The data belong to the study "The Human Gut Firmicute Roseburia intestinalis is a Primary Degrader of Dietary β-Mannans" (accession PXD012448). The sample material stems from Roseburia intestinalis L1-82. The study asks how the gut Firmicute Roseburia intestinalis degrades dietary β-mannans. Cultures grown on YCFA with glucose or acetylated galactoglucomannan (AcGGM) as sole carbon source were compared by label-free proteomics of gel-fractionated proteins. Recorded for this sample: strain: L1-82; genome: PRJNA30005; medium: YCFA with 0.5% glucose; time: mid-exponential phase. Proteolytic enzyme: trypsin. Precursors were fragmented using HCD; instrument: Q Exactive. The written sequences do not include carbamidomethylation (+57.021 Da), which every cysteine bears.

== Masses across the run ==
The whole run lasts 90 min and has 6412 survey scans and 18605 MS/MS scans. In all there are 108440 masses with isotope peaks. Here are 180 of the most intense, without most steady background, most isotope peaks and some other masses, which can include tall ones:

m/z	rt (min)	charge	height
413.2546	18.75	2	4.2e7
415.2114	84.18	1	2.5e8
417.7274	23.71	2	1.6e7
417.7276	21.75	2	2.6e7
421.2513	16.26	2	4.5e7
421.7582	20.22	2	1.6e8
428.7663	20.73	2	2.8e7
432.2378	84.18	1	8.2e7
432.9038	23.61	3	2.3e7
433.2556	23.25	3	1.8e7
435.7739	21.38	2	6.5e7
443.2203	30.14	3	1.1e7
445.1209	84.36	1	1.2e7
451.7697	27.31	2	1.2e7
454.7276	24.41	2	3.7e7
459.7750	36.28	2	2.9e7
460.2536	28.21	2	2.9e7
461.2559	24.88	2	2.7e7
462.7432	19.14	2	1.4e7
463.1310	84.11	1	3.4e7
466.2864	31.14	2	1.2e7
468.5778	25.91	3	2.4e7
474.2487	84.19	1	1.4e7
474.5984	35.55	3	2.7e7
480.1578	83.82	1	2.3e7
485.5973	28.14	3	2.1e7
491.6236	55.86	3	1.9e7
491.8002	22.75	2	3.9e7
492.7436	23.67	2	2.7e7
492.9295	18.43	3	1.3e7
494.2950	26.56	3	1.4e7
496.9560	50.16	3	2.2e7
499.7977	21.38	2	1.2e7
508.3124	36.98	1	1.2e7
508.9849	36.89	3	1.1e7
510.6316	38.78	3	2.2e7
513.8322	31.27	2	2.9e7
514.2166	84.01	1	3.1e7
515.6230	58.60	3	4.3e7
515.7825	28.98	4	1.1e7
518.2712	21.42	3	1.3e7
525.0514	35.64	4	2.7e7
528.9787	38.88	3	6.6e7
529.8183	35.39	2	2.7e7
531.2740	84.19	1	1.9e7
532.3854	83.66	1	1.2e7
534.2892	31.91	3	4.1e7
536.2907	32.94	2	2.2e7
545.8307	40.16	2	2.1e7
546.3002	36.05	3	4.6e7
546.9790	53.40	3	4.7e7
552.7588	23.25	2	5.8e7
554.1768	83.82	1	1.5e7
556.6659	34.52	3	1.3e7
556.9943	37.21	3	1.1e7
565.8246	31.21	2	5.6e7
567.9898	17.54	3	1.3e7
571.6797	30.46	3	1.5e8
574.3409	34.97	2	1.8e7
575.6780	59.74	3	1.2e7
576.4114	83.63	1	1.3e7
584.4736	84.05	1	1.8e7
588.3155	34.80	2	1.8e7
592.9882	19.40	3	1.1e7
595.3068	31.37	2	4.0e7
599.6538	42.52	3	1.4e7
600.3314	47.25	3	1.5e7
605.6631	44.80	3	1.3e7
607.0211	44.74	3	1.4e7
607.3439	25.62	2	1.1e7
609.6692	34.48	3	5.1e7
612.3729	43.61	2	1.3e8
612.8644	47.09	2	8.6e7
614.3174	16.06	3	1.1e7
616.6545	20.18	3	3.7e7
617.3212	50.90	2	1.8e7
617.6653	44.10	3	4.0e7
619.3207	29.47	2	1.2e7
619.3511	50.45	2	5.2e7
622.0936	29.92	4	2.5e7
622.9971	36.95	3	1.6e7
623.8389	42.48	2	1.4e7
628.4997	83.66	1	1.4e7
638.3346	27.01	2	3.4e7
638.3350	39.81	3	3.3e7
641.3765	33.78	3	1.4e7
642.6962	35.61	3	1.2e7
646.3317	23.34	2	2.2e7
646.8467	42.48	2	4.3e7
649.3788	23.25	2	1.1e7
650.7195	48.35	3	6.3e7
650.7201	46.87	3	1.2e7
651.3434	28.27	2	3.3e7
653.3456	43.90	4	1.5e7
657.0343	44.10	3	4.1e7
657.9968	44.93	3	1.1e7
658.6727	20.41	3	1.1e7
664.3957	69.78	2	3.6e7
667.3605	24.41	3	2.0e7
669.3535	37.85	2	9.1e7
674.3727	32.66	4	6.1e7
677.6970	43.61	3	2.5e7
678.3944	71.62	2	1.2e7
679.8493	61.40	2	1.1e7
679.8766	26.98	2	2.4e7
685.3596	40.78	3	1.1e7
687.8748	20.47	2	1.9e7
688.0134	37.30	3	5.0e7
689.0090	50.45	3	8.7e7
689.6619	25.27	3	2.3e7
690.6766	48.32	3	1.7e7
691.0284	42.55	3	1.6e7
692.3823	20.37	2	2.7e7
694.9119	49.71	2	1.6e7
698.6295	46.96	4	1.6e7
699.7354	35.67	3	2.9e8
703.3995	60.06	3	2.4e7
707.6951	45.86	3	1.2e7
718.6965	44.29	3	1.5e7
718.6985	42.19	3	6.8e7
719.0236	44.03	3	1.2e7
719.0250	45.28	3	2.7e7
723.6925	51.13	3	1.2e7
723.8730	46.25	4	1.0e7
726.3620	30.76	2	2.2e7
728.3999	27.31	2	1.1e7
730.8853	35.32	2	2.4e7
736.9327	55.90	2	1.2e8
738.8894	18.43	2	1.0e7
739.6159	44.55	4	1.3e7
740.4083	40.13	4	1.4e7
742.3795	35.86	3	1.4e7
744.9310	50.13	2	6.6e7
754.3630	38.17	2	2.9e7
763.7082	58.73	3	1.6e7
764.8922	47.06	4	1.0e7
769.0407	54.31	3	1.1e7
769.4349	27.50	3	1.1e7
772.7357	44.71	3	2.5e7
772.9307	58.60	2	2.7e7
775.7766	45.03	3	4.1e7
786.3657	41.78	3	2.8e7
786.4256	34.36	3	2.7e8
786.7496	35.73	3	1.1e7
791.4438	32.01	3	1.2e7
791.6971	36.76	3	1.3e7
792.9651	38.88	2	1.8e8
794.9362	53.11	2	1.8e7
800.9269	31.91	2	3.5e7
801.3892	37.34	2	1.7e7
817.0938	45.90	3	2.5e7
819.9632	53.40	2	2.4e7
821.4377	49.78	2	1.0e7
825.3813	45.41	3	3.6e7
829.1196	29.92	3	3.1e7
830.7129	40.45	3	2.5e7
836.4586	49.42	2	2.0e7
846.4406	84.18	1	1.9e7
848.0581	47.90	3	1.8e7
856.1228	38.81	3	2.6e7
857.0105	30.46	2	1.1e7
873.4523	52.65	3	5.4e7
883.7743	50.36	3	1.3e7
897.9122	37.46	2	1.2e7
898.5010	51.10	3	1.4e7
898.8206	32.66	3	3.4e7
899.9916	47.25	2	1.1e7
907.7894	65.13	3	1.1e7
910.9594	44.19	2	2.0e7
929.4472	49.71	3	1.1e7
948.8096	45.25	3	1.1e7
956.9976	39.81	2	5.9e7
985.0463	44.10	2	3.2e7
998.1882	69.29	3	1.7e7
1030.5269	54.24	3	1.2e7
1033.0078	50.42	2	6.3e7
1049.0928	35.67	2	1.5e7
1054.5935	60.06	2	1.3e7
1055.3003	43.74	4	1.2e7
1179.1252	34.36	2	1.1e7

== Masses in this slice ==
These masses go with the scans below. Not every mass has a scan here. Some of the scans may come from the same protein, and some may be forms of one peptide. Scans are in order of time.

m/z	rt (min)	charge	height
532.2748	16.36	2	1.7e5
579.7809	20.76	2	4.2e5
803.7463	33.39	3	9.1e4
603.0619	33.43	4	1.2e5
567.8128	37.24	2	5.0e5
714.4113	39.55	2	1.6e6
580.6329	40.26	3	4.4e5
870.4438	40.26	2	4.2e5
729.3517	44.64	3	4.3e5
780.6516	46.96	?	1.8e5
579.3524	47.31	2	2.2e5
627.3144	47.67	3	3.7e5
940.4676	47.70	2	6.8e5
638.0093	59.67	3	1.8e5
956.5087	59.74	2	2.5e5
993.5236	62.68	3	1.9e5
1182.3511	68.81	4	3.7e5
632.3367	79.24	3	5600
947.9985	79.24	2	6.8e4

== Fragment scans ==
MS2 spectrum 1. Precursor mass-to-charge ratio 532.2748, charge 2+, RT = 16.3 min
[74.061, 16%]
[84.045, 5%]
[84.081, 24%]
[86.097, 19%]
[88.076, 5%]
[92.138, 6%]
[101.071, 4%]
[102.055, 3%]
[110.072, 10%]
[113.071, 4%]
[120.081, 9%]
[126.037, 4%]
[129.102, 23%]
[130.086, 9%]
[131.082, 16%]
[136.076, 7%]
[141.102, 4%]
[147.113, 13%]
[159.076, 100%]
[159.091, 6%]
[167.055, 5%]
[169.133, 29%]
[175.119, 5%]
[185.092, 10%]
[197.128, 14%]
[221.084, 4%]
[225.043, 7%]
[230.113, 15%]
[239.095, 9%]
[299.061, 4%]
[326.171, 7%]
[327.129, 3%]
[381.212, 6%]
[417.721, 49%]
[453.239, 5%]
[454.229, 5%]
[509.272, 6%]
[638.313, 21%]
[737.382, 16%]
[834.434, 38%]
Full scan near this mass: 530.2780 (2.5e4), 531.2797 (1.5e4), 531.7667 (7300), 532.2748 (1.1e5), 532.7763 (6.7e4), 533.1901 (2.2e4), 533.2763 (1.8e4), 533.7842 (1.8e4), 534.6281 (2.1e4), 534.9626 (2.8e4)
Shortlist:
  TGAPVEQSFK, probability 0.99
From: Cys-tRNA(Pro)/Cys-tRNA(Cys) deacylase (ROSINTL182_06210, C7G8I4)
Marked peaks:
- a1, 74.06
- Imm-E-H2O, 84.05
- Imm-K-NH3, 84.08
- Imm-Q, 101.07
- Imm-E, 102.06
- Imm-F, 120.08
- y1-H2O, 129.10
- y1-NH3, 130.09
- a2, 131.08
- y1, 147.11
- b2, 159.08
- internal PV-CO, 169.13
- internal PV, 197.13
- b3, 230.11
- internal PVE, 326.17
- y3, 381.21
- y7(2+), 417.72
- y8(2+), 453.24
- internal PVEQ, 454.23
- y4, 509.27
- y5, 638.31
- y6, 737.38
- y7, 834.43

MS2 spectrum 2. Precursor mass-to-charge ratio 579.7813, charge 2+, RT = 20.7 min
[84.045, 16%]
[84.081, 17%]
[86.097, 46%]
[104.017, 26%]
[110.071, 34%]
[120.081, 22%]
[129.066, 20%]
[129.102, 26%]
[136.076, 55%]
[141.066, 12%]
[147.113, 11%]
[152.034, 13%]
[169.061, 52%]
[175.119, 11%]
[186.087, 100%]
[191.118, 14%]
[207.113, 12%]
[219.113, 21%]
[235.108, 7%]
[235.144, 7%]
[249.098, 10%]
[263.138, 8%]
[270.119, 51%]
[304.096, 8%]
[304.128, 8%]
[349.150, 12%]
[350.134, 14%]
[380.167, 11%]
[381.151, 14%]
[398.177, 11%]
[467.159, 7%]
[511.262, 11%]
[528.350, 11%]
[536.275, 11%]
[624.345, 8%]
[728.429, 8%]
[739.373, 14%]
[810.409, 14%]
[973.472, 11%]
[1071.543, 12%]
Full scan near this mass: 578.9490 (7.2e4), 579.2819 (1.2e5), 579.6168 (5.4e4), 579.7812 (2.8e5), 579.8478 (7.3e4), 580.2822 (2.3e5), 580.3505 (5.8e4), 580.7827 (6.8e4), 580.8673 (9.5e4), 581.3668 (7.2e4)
Shortlist:
  GQYADIIQHN, probability 0.99
From: Cys-tRNA(Pro)/Cys-tRNA(Cys) deacylase (ROSINTL182_06210, C7G8I4)
Marked peaks:
- Imm-Q-NH3, 84.05
- Imm-L/I, 86.10
- Imm-H, 110.07
- Imm-Y, 136.08
- b2-NH3, 169.06
- b2, 186.09
- internal YA-CO, 207.11
- internal YA, 235.11
- y2, 270.12
- b3, 349.15
- internal YAD, 350.13
- y3-H2O, 380.17
- y3-NH3, 381.15
- y3, 398.18
- y4, 511.26
- y5, 624.35
- y6, 739.37
- y7, 810.41
- y8, 973.47

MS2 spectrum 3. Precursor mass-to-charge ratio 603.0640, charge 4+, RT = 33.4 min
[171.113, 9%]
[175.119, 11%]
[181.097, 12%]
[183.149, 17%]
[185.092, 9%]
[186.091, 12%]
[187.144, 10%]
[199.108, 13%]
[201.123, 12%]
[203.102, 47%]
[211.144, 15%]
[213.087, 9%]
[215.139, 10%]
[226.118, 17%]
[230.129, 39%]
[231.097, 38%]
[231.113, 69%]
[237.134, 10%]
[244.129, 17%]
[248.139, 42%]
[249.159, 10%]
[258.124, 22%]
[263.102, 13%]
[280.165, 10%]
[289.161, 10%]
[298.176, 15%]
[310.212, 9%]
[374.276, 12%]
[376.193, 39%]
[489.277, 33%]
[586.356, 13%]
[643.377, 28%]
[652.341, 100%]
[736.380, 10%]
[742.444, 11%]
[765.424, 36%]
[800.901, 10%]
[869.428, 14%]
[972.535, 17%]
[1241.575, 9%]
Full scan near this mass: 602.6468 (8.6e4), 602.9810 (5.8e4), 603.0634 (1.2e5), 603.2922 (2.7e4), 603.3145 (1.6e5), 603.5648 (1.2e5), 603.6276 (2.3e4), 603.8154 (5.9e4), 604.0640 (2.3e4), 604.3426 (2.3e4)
Shortlist:
  QFPTVVHESAASFDKIYISGGR, probability 0.90
From: Cys-tRNA(Pro)/Cys-tRNA(Cys) deacylase (ROSINTL182_06210, C7G8I4)
Marked peaks:
- y1, 175.12
- a2, 248.14
- b2-H2O, 258.12
- internal PTV-H2O, 280.17
- y3, 289.16
- internal PTV, 298.18
- y4, 376.19
- y5, 489.28
- y6, 652.34
- y14(2+), 736.38
- y7, 765.42
- y15(2+), 800.90
- y16(2+), 869.43

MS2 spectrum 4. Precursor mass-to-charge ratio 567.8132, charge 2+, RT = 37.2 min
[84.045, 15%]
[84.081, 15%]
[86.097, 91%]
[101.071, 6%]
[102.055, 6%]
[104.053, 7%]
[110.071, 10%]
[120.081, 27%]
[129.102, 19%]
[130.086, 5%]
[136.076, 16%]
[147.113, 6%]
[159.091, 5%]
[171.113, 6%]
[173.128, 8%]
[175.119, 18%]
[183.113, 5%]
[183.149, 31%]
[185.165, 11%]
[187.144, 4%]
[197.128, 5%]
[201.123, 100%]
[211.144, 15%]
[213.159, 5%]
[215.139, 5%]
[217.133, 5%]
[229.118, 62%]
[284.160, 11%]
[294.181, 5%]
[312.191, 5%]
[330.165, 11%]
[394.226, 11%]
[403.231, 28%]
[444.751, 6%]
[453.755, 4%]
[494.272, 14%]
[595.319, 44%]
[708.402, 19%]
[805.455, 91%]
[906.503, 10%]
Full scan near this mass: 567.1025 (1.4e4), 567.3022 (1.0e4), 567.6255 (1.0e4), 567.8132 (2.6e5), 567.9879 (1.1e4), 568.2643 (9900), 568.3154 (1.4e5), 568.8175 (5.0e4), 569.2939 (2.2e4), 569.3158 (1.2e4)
Shortlist:
  DLTPLTGYVR, probability 0.99
From: Cys-tRNA(Pro)/Cys-tRNA(Cys) deacylase (ROSINTL182_06210, C7G8I4)
Marked peaks:
- Imm-L/I, 86.10
- Imm-Y, 136.08
- y1, 175.12
- internal PL-CO, 183.15
- internal LT-CO, 187.14
- internal LT-H2O, 197.13
- a2, 201.12
- internal PL, 211.14
- internal LT, 215.14
- b2, 229.12
- internal LTP-H2O, 294.18
- internal LTP, 312.19
- b3, 330.17
- y7-H2O(2+), 394.23
- y7(2+), 403.23
- y8-H2O(2+), 444.75
- y8(2+), 453.76
- y4, 494.27
- y5, 595.32
- y6, 708.40
- y7, 805.46
- y8, 906.50

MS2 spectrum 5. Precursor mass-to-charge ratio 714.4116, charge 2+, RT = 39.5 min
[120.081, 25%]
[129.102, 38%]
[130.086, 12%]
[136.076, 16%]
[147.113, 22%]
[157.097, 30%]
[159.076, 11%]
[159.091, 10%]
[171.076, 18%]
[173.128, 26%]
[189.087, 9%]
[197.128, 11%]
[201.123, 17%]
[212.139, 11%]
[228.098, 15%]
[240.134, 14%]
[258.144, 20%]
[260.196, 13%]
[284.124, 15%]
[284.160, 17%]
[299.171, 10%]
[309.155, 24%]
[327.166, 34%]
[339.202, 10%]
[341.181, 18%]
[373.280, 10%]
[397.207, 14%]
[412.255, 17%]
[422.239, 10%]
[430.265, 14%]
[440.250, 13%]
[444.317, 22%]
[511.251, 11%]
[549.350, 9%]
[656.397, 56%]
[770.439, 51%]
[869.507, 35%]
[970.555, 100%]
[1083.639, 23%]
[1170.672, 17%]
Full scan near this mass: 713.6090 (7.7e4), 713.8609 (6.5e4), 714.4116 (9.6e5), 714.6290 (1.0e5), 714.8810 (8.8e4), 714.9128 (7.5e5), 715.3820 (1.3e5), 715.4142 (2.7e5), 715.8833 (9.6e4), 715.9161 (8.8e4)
Shortlist:
  VGTSITVNPDALLK, probability 0.99
From: Cys-tRNA(Pro)/Cys-tRNA(Cys) deacylase (ROSINTL182_06210, C7G8I4)
Marked peaks:
- a2, 129.10
- y1-NH3, 130.09
- y1, 147.11
- b2, 157.10
- internal GT, 159.08
- internal TS-H2O, 171.08
- internal SI-CO, 173.13
- internal TS, 189.09
- internal SI, 201.12
- b3-H2O, 240.13
- b3, 258.14
- y2, 260.20
- internal PDA, 284.12
- b4-H2O, 327.17
- y3, 373.28
- internal PDAL, 397.21
- b5-H2O, 440.25
- y4, 444.32
- y6, 656.40
- y7, 770.44
- y8, 869.51
- y9, 970.56
- y10, 1083.64
- y11, 1170.67

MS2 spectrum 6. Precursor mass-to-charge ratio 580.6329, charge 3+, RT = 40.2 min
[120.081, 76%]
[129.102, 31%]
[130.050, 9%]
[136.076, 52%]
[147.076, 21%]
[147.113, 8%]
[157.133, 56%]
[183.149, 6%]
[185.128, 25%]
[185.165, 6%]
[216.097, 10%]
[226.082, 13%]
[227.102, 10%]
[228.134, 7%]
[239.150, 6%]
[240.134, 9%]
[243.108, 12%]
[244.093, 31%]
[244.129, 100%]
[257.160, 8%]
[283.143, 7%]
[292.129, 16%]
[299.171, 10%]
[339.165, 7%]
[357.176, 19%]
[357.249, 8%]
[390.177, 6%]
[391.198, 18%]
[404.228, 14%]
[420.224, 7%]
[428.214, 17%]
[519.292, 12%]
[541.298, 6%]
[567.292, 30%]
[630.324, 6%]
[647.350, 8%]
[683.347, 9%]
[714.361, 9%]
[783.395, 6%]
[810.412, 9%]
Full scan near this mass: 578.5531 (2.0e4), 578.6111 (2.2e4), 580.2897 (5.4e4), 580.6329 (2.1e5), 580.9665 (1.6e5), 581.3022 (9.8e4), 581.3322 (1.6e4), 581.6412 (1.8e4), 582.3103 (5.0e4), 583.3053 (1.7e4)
Shortlist:
  ALNEINQFYQKFPQ, probability 0.99
From: Alpha-S2-casein (CSN1S2, P02663, Bos taurus), a common contaminant
Marked peaks:
- Imm-F, 120.08
- y1-NH3, 130.05
- Imm-Y, 136.08
- y1, 147.08
- a2, 157.13
- b2, 185.13
- internal NE-CO, 216.10
- internal NE-H2O, 226.08
- y2-NH3, 227.10
- internal LN, 228.13
- internal NQ, 243.11
- internal NE, 244.09
- y2, 244.13
- internal QK, 257.16
- internal YQ, 292.13
- b3, 299.17
- internal LNE-H2O, 339.17
- internal LNE, 357.18
- internal NQF, 390.18
- y3, 391.20
- internal QKF, 404.23
- internal YQK, 420.22
- b4, 428.21
- y4, 519.29
- b5, 541.30
- internal FYQK, 567.29
- y5-NH3, 630.32
- y5, 647.35
- b7, 783.40
- y6, 810.41

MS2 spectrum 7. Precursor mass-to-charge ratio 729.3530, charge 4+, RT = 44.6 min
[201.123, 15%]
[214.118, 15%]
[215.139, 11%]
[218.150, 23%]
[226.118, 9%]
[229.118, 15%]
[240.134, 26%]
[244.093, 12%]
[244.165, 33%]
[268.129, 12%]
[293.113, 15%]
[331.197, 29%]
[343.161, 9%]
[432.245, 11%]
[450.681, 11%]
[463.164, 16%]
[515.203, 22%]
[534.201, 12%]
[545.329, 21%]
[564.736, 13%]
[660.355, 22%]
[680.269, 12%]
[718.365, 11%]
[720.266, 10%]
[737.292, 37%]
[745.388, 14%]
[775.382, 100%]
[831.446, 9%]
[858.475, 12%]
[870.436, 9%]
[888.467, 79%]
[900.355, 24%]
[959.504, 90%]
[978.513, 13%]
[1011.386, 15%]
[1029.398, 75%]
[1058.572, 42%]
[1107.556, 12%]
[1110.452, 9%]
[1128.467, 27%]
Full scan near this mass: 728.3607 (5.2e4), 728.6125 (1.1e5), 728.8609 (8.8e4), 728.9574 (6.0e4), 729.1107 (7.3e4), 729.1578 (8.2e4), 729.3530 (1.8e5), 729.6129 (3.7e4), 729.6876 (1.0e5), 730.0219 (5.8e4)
Shortlist:
  NKIPYEIINYECDEFIDGLHTAEK with an M+3 precursor, probability 0.40
  NKIPYEIIN[+0.9840]YECDEFIDGLHTAEK with an M+2 precursor, probability 0.20
A deamidated peptide is hard to tell from a heavier isotope of the unmodified one.
From: Cys-tRNA(Pro)/Cys-tRNA(Cys) deacylase (ROSINTL182_06210, C7G8I4), if the peptide is right
Marked peaks (top candidate):
- b2-NH3, 226.12
- b6, 745.39
- b7, 858.48
- y8, 870.44

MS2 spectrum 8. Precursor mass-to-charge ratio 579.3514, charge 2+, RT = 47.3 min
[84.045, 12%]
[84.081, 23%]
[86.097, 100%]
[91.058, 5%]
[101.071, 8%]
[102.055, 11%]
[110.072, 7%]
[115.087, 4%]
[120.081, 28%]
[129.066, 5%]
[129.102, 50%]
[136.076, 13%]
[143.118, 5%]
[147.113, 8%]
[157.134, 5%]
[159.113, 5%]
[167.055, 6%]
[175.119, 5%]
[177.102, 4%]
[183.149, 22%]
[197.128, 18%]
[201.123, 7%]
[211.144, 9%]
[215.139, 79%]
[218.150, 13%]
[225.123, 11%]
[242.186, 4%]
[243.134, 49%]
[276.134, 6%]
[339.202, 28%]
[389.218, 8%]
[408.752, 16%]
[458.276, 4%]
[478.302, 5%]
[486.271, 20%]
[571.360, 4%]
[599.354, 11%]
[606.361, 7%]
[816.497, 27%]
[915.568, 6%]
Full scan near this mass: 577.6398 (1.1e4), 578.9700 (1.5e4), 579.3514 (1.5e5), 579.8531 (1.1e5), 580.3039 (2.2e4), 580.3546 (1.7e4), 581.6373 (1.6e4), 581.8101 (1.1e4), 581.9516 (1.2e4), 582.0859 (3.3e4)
Shortlist:
  EIVESIRIAK, probability 0.90
From: MurR/RpiR family transcriptional regulator (DW927_06200, A0A3R6DFX1)
Marked peaks:
- Imm-E-H2O, 84.05
- Imm-K-NH3, 84.08
- Imm-L/I, 86.10
- a1, 102.06
- y1-H2O, 129.10
- y1, 147.11
- y2-NH3, 201.12
- a2, 215.14
- y2, 218.15
- b2-H2O, 225.12
- b2, 243.13
- y7(2+), 408.75
- y8(2+), 458.28
- y7, 816.50
- y8, 915.57

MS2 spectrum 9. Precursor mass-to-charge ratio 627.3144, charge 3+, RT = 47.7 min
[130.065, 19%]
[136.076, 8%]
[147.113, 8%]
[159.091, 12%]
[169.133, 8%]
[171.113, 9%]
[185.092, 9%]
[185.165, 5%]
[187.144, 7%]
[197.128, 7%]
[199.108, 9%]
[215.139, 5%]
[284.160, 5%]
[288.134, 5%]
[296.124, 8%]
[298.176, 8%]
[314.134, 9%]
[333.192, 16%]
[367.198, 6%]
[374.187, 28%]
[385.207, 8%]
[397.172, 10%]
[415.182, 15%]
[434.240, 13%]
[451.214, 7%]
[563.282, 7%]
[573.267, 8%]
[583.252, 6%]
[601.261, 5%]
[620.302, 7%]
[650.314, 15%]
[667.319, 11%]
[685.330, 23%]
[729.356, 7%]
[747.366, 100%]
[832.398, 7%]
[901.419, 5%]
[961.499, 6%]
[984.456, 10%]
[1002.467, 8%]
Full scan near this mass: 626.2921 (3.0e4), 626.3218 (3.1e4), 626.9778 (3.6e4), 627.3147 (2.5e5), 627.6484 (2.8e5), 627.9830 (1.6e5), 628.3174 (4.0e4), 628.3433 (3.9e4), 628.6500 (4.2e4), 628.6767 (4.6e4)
Shortlist:
  TPVSWNFSTIPSETWK, probability 0.99
From: ABC transporter, solute-binding protein (RIL182_01586, C7G847)
Marked peaks:
- y1, 147.11
- Imm-W, 159.09
- internal PV-CO, 169.13
- a2, 171.11
- internal PS, 185.09
- internal TI-CO, 187.14
- internal PV, 197.13
- b2, 199.11
- internal TI, 215.14
- internal PVS, 284.16
- internal TW, 288.13
- internal PSE-H2O, 296.12
- b3, 298.18
- internal PSE, 314.13
- y2, 333.19
- b4-H2O, 367.20
- y6(2+), 374.19
- b4, 385.21
- internal PSET, 415.18
- y3, 434.24
- y4, 563.28
- internal PSETW, 601.26
- y5, 650.31
- b6-H2O, 667.32
- b6, 685.33
- y6-H2O, 729.36
- y6, 747.37
- b7, 832.40
- b8-H2O, 901.42
- y8, 961.50
- b9-H2O, 1002.47

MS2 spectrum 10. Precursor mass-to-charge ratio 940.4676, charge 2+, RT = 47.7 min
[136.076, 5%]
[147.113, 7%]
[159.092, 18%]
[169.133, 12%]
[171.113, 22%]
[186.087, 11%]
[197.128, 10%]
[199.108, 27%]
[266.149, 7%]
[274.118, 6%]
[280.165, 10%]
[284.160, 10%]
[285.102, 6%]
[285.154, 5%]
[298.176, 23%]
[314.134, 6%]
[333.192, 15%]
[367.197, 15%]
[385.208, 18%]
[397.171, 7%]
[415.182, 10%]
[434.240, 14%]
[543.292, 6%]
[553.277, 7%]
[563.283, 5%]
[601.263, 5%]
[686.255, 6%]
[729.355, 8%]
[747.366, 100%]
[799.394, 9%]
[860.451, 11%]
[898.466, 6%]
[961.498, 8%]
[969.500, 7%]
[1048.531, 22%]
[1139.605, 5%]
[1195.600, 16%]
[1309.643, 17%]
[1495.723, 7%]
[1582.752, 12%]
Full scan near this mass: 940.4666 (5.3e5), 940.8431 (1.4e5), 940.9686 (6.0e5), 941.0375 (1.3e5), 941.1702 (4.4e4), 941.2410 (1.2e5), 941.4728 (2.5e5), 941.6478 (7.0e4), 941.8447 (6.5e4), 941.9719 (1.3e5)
The same neutral mass as scan 9, in a different charge state and at about the same time. Shared peaks include scan 9's b3, b4, y1, y2, y3, y4, y6 and y8.
Shortlist:
  TPVSWNFSTIPSETWK, probability 0.99
From: ABC transporter, solute-binding protein (RIL182_01586, C7G847)
Marked peaks:
- y1, 147.11
- Imm-W, 159.09
- internal PV-CO, 169.13
- a2, 171.11
- internal PV, 197.13
- b2, 199.11
- internal PVS-H2O, 266.15
- internal SW, 274.12
- b3-H2O, 280.17
- internal PVS, 284.16
- b3, 298.18
- internal PSE, 314.13
- y2, 333.19
- b4-H2O, 367.20
- b4, 385.21
- internal PSET, 415.18
- y3, 434.24
- b5-H2O, 553.28
- y4, 563.28
- internal PSETW, 601.26
- y6-H2O, 729.36
- y6, 747.37
- y7, 860.45
- y8, 961.50
- y9, 1048.53
- y10, 1195.60
- y11, 1309.64
- y12, 1495.72
- y13, 1582.75

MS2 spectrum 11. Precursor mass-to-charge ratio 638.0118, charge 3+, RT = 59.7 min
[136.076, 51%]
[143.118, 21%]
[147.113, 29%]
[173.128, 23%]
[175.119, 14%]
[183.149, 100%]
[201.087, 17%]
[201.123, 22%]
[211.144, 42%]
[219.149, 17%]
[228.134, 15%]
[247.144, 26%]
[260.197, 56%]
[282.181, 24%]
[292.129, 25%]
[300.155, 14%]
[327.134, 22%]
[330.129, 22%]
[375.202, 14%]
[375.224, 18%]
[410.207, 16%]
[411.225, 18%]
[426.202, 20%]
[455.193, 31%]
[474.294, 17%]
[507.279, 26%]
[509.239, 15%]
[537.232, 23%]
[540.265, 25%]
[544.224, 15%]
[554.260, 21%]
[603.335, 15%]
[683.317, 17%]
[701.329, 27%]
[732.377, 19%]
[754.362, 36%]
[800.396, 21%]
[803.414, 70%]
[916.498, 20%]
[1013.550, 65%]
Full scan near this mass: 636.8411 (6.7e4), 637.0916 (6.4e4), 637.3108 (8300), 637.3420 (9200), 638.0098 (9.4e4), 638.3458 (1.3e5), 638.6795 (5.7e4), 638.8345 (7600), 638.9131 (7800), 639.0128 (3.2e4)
Shortlist:
  QYYVFVVPIAEEVDLK, probability 0.99
From: Cys-tRNA(Pro)/Cys-tRNA(Cys) deacylase (ROSINTL182_06210, C7G8I4)
Marked peaks:
- Imm-Y, 136.08
- y1, 147.11
- internal PI-CO, 183.15
- internal AE, 201.09
- internal PI, 211.14
- internal VF-CO, 219.15
- internal VF, 247.14
- y2, 260.20
- internal PIA, 282.18
- b2, 292.13
- internal YY, 327.13
- internal AEE, 330.13
- y3, 375.22
- internal YVF, 410.21
- internal PIAE, 411.23
- internal YYV, 426.20
- b3, 455.19
- y4, 474.29
- y9(2+), 507.28
- b4-NH3, 537.23
- internal PIAEE, 540.27
- b4, 554.26
- y5, 603.34
- b5-H2O, 683.32
- b5, 701.33
- y6, 732.38
- b6, 800.40
- y7, 803.41
- y8, 916.50
- y9, 1013.55

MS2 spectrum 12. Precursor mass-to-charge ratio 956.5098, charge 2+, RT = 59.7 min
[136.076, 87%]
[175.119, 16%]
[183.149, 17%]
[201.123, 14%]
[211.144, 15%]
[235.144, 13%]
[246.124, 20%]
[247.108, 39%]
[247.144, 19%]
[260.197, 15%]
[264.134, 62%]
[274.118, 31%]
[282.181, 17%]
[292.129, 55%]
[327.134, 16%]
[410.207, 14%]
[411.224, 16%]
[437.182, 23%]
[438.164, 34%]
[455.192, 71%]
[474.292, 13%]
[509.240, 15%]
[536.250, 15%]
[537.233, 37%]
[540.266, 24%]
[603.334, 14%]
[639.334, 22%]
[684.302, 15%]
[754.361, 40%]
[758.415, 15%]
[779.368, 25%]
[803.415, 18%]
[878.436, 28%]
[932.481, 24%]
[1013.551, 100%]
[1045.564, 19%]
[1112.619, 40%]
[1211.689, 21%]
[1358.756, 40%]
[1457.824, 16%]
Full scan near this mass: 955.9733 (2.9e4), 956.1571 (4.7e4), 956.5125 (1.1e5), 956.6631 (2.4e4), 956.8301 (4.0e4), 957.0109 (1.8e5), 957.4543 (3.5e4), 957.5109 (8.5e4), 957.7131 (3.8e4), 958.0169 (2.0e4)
Same neutral mass as scan 11, at another charge and at about the same time. The peaks in common include that scan's b2, b3, y2, y4, y5, y7 and y9.
Shortlist:
  QYYVFVVPIAEEVDLK, probability 0.99
From: Cys-tRNA(Pro)/Cys-tRNA(Cys) deacylase (ROSINTL182_06210, C7G8I4)
Marked peaks:
- Imm-Y, 136.08
- internal PI-CO, 183.15
- internal PI, 211.14
- internal VF, 247.14
- y2, 260.20
- a2, 264.13
- b2-H2O, 274.12
- internal PIA, 282.18
- b2, 292.13
- internal YY, 327.13
- internal YVF, 410.21
- internal PIAE, 411.22
- b3-H2O, 437.18
- b3-NH3, 438.16
- b3, 455.19
- y4, 474.29
- b4-H2O, 536.25
- b4-NH3, 537.23
- internal PIAEE, 540.27
- y5, 603.33
- internal PIAEEV, 639.33
- b5-NH3, 684.30
- y7, 803.42
- y9, 1013.55
- y10, 1112.62
- y11, 1211.69
- y12, 1358.76
- y13, 1457.82

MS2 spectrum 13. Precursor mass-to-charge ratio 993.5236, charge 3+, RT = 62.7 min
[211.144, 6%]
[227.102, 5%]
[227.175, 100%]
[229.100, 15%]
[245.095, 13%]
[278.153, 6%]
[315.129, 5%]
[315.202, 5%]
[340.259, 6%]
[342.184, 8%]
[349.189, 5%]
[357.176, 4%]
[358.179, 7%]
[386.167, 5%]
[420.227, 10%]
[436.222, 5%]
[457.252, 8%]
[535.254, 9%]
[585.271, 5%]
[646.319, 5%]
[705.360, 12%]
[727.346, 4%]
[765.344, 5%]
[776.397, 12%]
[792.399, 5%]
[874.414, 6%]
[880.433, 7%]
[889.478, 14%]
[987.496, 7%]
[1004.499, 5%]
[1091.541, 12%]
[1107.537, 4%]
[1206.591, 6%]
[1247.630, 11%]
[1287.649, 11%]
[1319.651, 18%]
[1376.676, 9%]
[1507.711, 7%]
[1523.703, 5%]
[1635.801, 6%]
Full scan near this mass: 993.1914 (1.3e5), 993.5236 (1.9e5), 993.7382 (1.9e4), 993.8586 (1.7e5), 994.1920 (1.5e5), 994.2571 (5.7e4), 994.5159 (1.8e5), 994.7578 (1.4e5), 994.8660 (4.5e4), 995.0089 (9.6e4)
Shortlist: unidentified

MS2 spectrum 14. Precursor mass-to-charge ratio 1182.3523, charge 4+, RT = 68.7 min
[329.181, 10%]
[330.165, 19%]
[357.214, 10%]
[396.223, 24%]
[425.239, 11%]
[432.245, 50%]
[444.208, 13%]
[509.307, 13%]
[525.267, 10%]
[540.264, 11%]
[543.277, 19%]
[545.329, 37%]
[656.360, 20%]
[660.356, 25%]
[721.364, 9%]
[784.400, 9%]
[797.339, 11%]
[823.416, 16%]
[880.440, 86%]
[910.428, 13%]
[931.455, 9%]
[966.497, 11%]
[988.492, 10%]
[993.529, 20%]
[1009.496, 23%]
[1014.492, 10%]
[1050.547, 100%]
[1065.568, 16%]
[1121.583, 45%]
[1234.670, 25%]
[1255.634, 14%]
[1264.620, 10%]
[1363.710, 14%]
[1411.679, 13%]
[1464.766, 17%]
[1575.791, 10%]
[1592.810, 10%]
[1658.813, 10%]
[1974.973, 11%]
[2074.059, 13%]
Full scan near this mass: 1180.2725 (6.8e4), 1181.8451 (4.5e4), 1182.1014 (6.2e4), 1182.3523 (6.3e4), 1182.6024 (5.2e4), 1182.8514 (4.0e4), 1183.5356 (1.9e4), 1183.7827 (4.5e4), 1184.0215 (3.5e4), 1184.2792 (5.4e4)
Shortlist: unidentified

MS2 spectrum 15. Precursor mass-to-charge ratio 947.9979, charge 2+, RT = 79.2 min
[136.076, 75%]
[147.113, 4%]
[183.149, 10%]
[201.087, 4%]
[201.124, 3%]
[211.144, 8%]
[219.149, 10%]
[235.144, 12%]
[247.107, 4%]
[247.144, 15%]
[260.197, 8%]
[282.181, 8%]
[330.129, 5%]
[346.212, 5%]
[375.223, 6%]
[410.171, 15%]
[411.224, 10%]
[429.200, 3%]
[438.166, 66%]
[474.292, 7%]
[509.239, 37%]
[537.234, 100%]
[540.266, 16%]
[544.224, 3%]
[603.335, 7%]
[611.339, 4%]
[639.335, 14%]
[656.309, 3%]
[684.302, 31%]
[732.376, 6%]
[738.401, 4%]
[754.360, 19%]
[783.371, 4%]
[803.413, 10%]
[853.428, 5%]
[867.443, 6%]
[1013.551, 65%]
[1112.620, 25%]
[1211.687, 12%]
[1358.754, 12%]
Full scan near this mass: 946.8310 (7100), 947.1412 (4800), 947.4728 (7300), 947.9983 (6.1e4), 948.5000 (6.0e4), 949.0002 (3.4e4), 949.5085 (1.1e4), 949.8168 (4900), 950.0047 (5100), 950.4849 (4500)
Relative to scan 12, the neutral mass is about 17.02 Da lighter. The peaks in common include scan 12's y2, y4, y5, y7, y9, y10, y11 and y12. Shifted by that mass: that scan's b3 to 438.17.
Shortlist:
  [-17.0265]-QYYVFVVPIAEEVDLK, probability 0.99
From: Cys-tRNA(Pro)/Cys-tRNA(Cys) deacylase (ROSINTL182_06210, C7G8I4)
Marked peaks:
- Imm-Y, 136.08
- y1, 147.11
- internal PI-CO, 183.15
- internal AE, 201.09
- internal PI, 211.14
- internal VF-CO, 219.15
- a2, 247.11
- internal VF, 247.14
- y2, 260.20
- internal PIA, 282.18
- internal AEE, 330.13
- internal VFV, 346.21
- y3, 375.22
- a3, 410.17
- internal PIAE, 411.22
- internal AEEV, 429.20
- b3, 438.17
- y4, 474.29
- a4, 509.24
- b4, 537.23
- internal PIAEE, 540.27
- y5, 603.34
- internal PIAEEV, 639.34
- a5, 656.31
- b5, 684.30
- y6, 732.38
- b6, 783.37
- y7, 803.41
- y9, 1013.55
- y10, 1112.62
- y11, 1211.69
- y12, 1358.75

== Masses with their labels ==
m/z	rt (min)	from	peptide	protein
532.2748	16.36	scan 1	TGAPVEQSFK	Cys-tRNA(Pro)/Cys-tRNA(Cys) deacylase (C7G8I4)
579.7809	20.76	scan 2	GQYADIIQHN	Cys-tRNA(Pro)/Cys-tRNA(Cys) deacylase (C7G8I4)
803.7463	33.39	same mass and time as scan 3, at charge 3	QFPTVVHESAASFDKIYISGGR	Cys-tRNA(Pro)/Cys-tRNA(Cys) deacylase (C7G8I4)
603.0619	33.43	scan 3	QFPTVVHESAASFDKIYISGGR	Cys-tRNA(Pro)/Cys-tRNA(Cys) deacylase (C7G8I4)
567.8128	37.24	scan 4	DLTPLTGYVR	Cys-tRNA(Pro)/Cys-tRNA(Cys) deacylase (C7G8I4)
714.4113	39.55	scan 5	VGTSITVNPDALLK	Cys-tRNA(Pro)/Cys-tRNA(Cys) deacylase (C7G8I4)
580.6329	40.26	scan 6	ALNEINQFYQKFPQ	CSN1S2 of Bos taurus, a contaminant
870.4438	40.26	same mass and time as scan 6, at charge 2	ALNEINQFYQKFPQ	CSN1S2 of Bos taurus, a contaminant
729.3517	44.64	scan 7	NKIPYEIINYECDEFIDGLHTAEK with an M+3 precursor (only a guess)	Cys-tRNA(Pro)/Cys-tRNA(Cys) deacylase (C7G8I4), if the peptide is right
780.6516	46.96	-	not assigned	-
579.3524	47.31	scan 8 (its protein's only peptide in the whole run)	EIVESIRIAK	MurR/RpiR family transcriptional regulator (A0A3R6DFX1) (rests on one peptide)
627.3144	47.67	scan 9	TPVSWNFSTIPSETWK	ABC transporter, solute-binding protein (C7G847)
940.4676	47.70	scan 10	TPVSWNFSTIPSETWK	ABC transporter, solute-binding protein (C7G847)
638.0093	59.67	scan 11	QYYVFVVPIAEEVDLK	Cys-tRNA(Pro)/Cys-tRNA(Cys) deacylase (C7G8I4)
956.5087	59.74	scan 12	QYYVFVVPIAEEVDLK	Cys-tRNA(Pro)/Cys-tRNA(Cys) deacylase (C7G8I4)
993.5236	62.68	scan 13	not assigned	-
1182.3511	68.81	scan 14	not assigned	-
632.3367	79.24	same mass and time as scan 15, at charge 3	[-17.0265]-QYYVFVVPIAEEVDLK	Cys-tRNA(Pro)/Cys-tRNA(Cys) deacylase (C7G8I4)
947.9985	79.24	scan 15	[-17.0265]-QYYVFVVPIAEEVDLK	Cys-tRNA(Pro)/Cys-tRNA(Cys) deacylase (C7G8I4)

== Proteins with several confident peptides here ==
- Scans 1, 2, 3, 4, 5, 11, 12 and 15: 6 peptides of Cys-tRNA(Pro)/Cys-tRNA(Cys) deacylase (ROSINTL182_06210, C7G8I4). These scans cover residues 46-55, 70-85, 103-112, 123-158 and 162-171 of its 171 residues. Scan 7 may belong here too.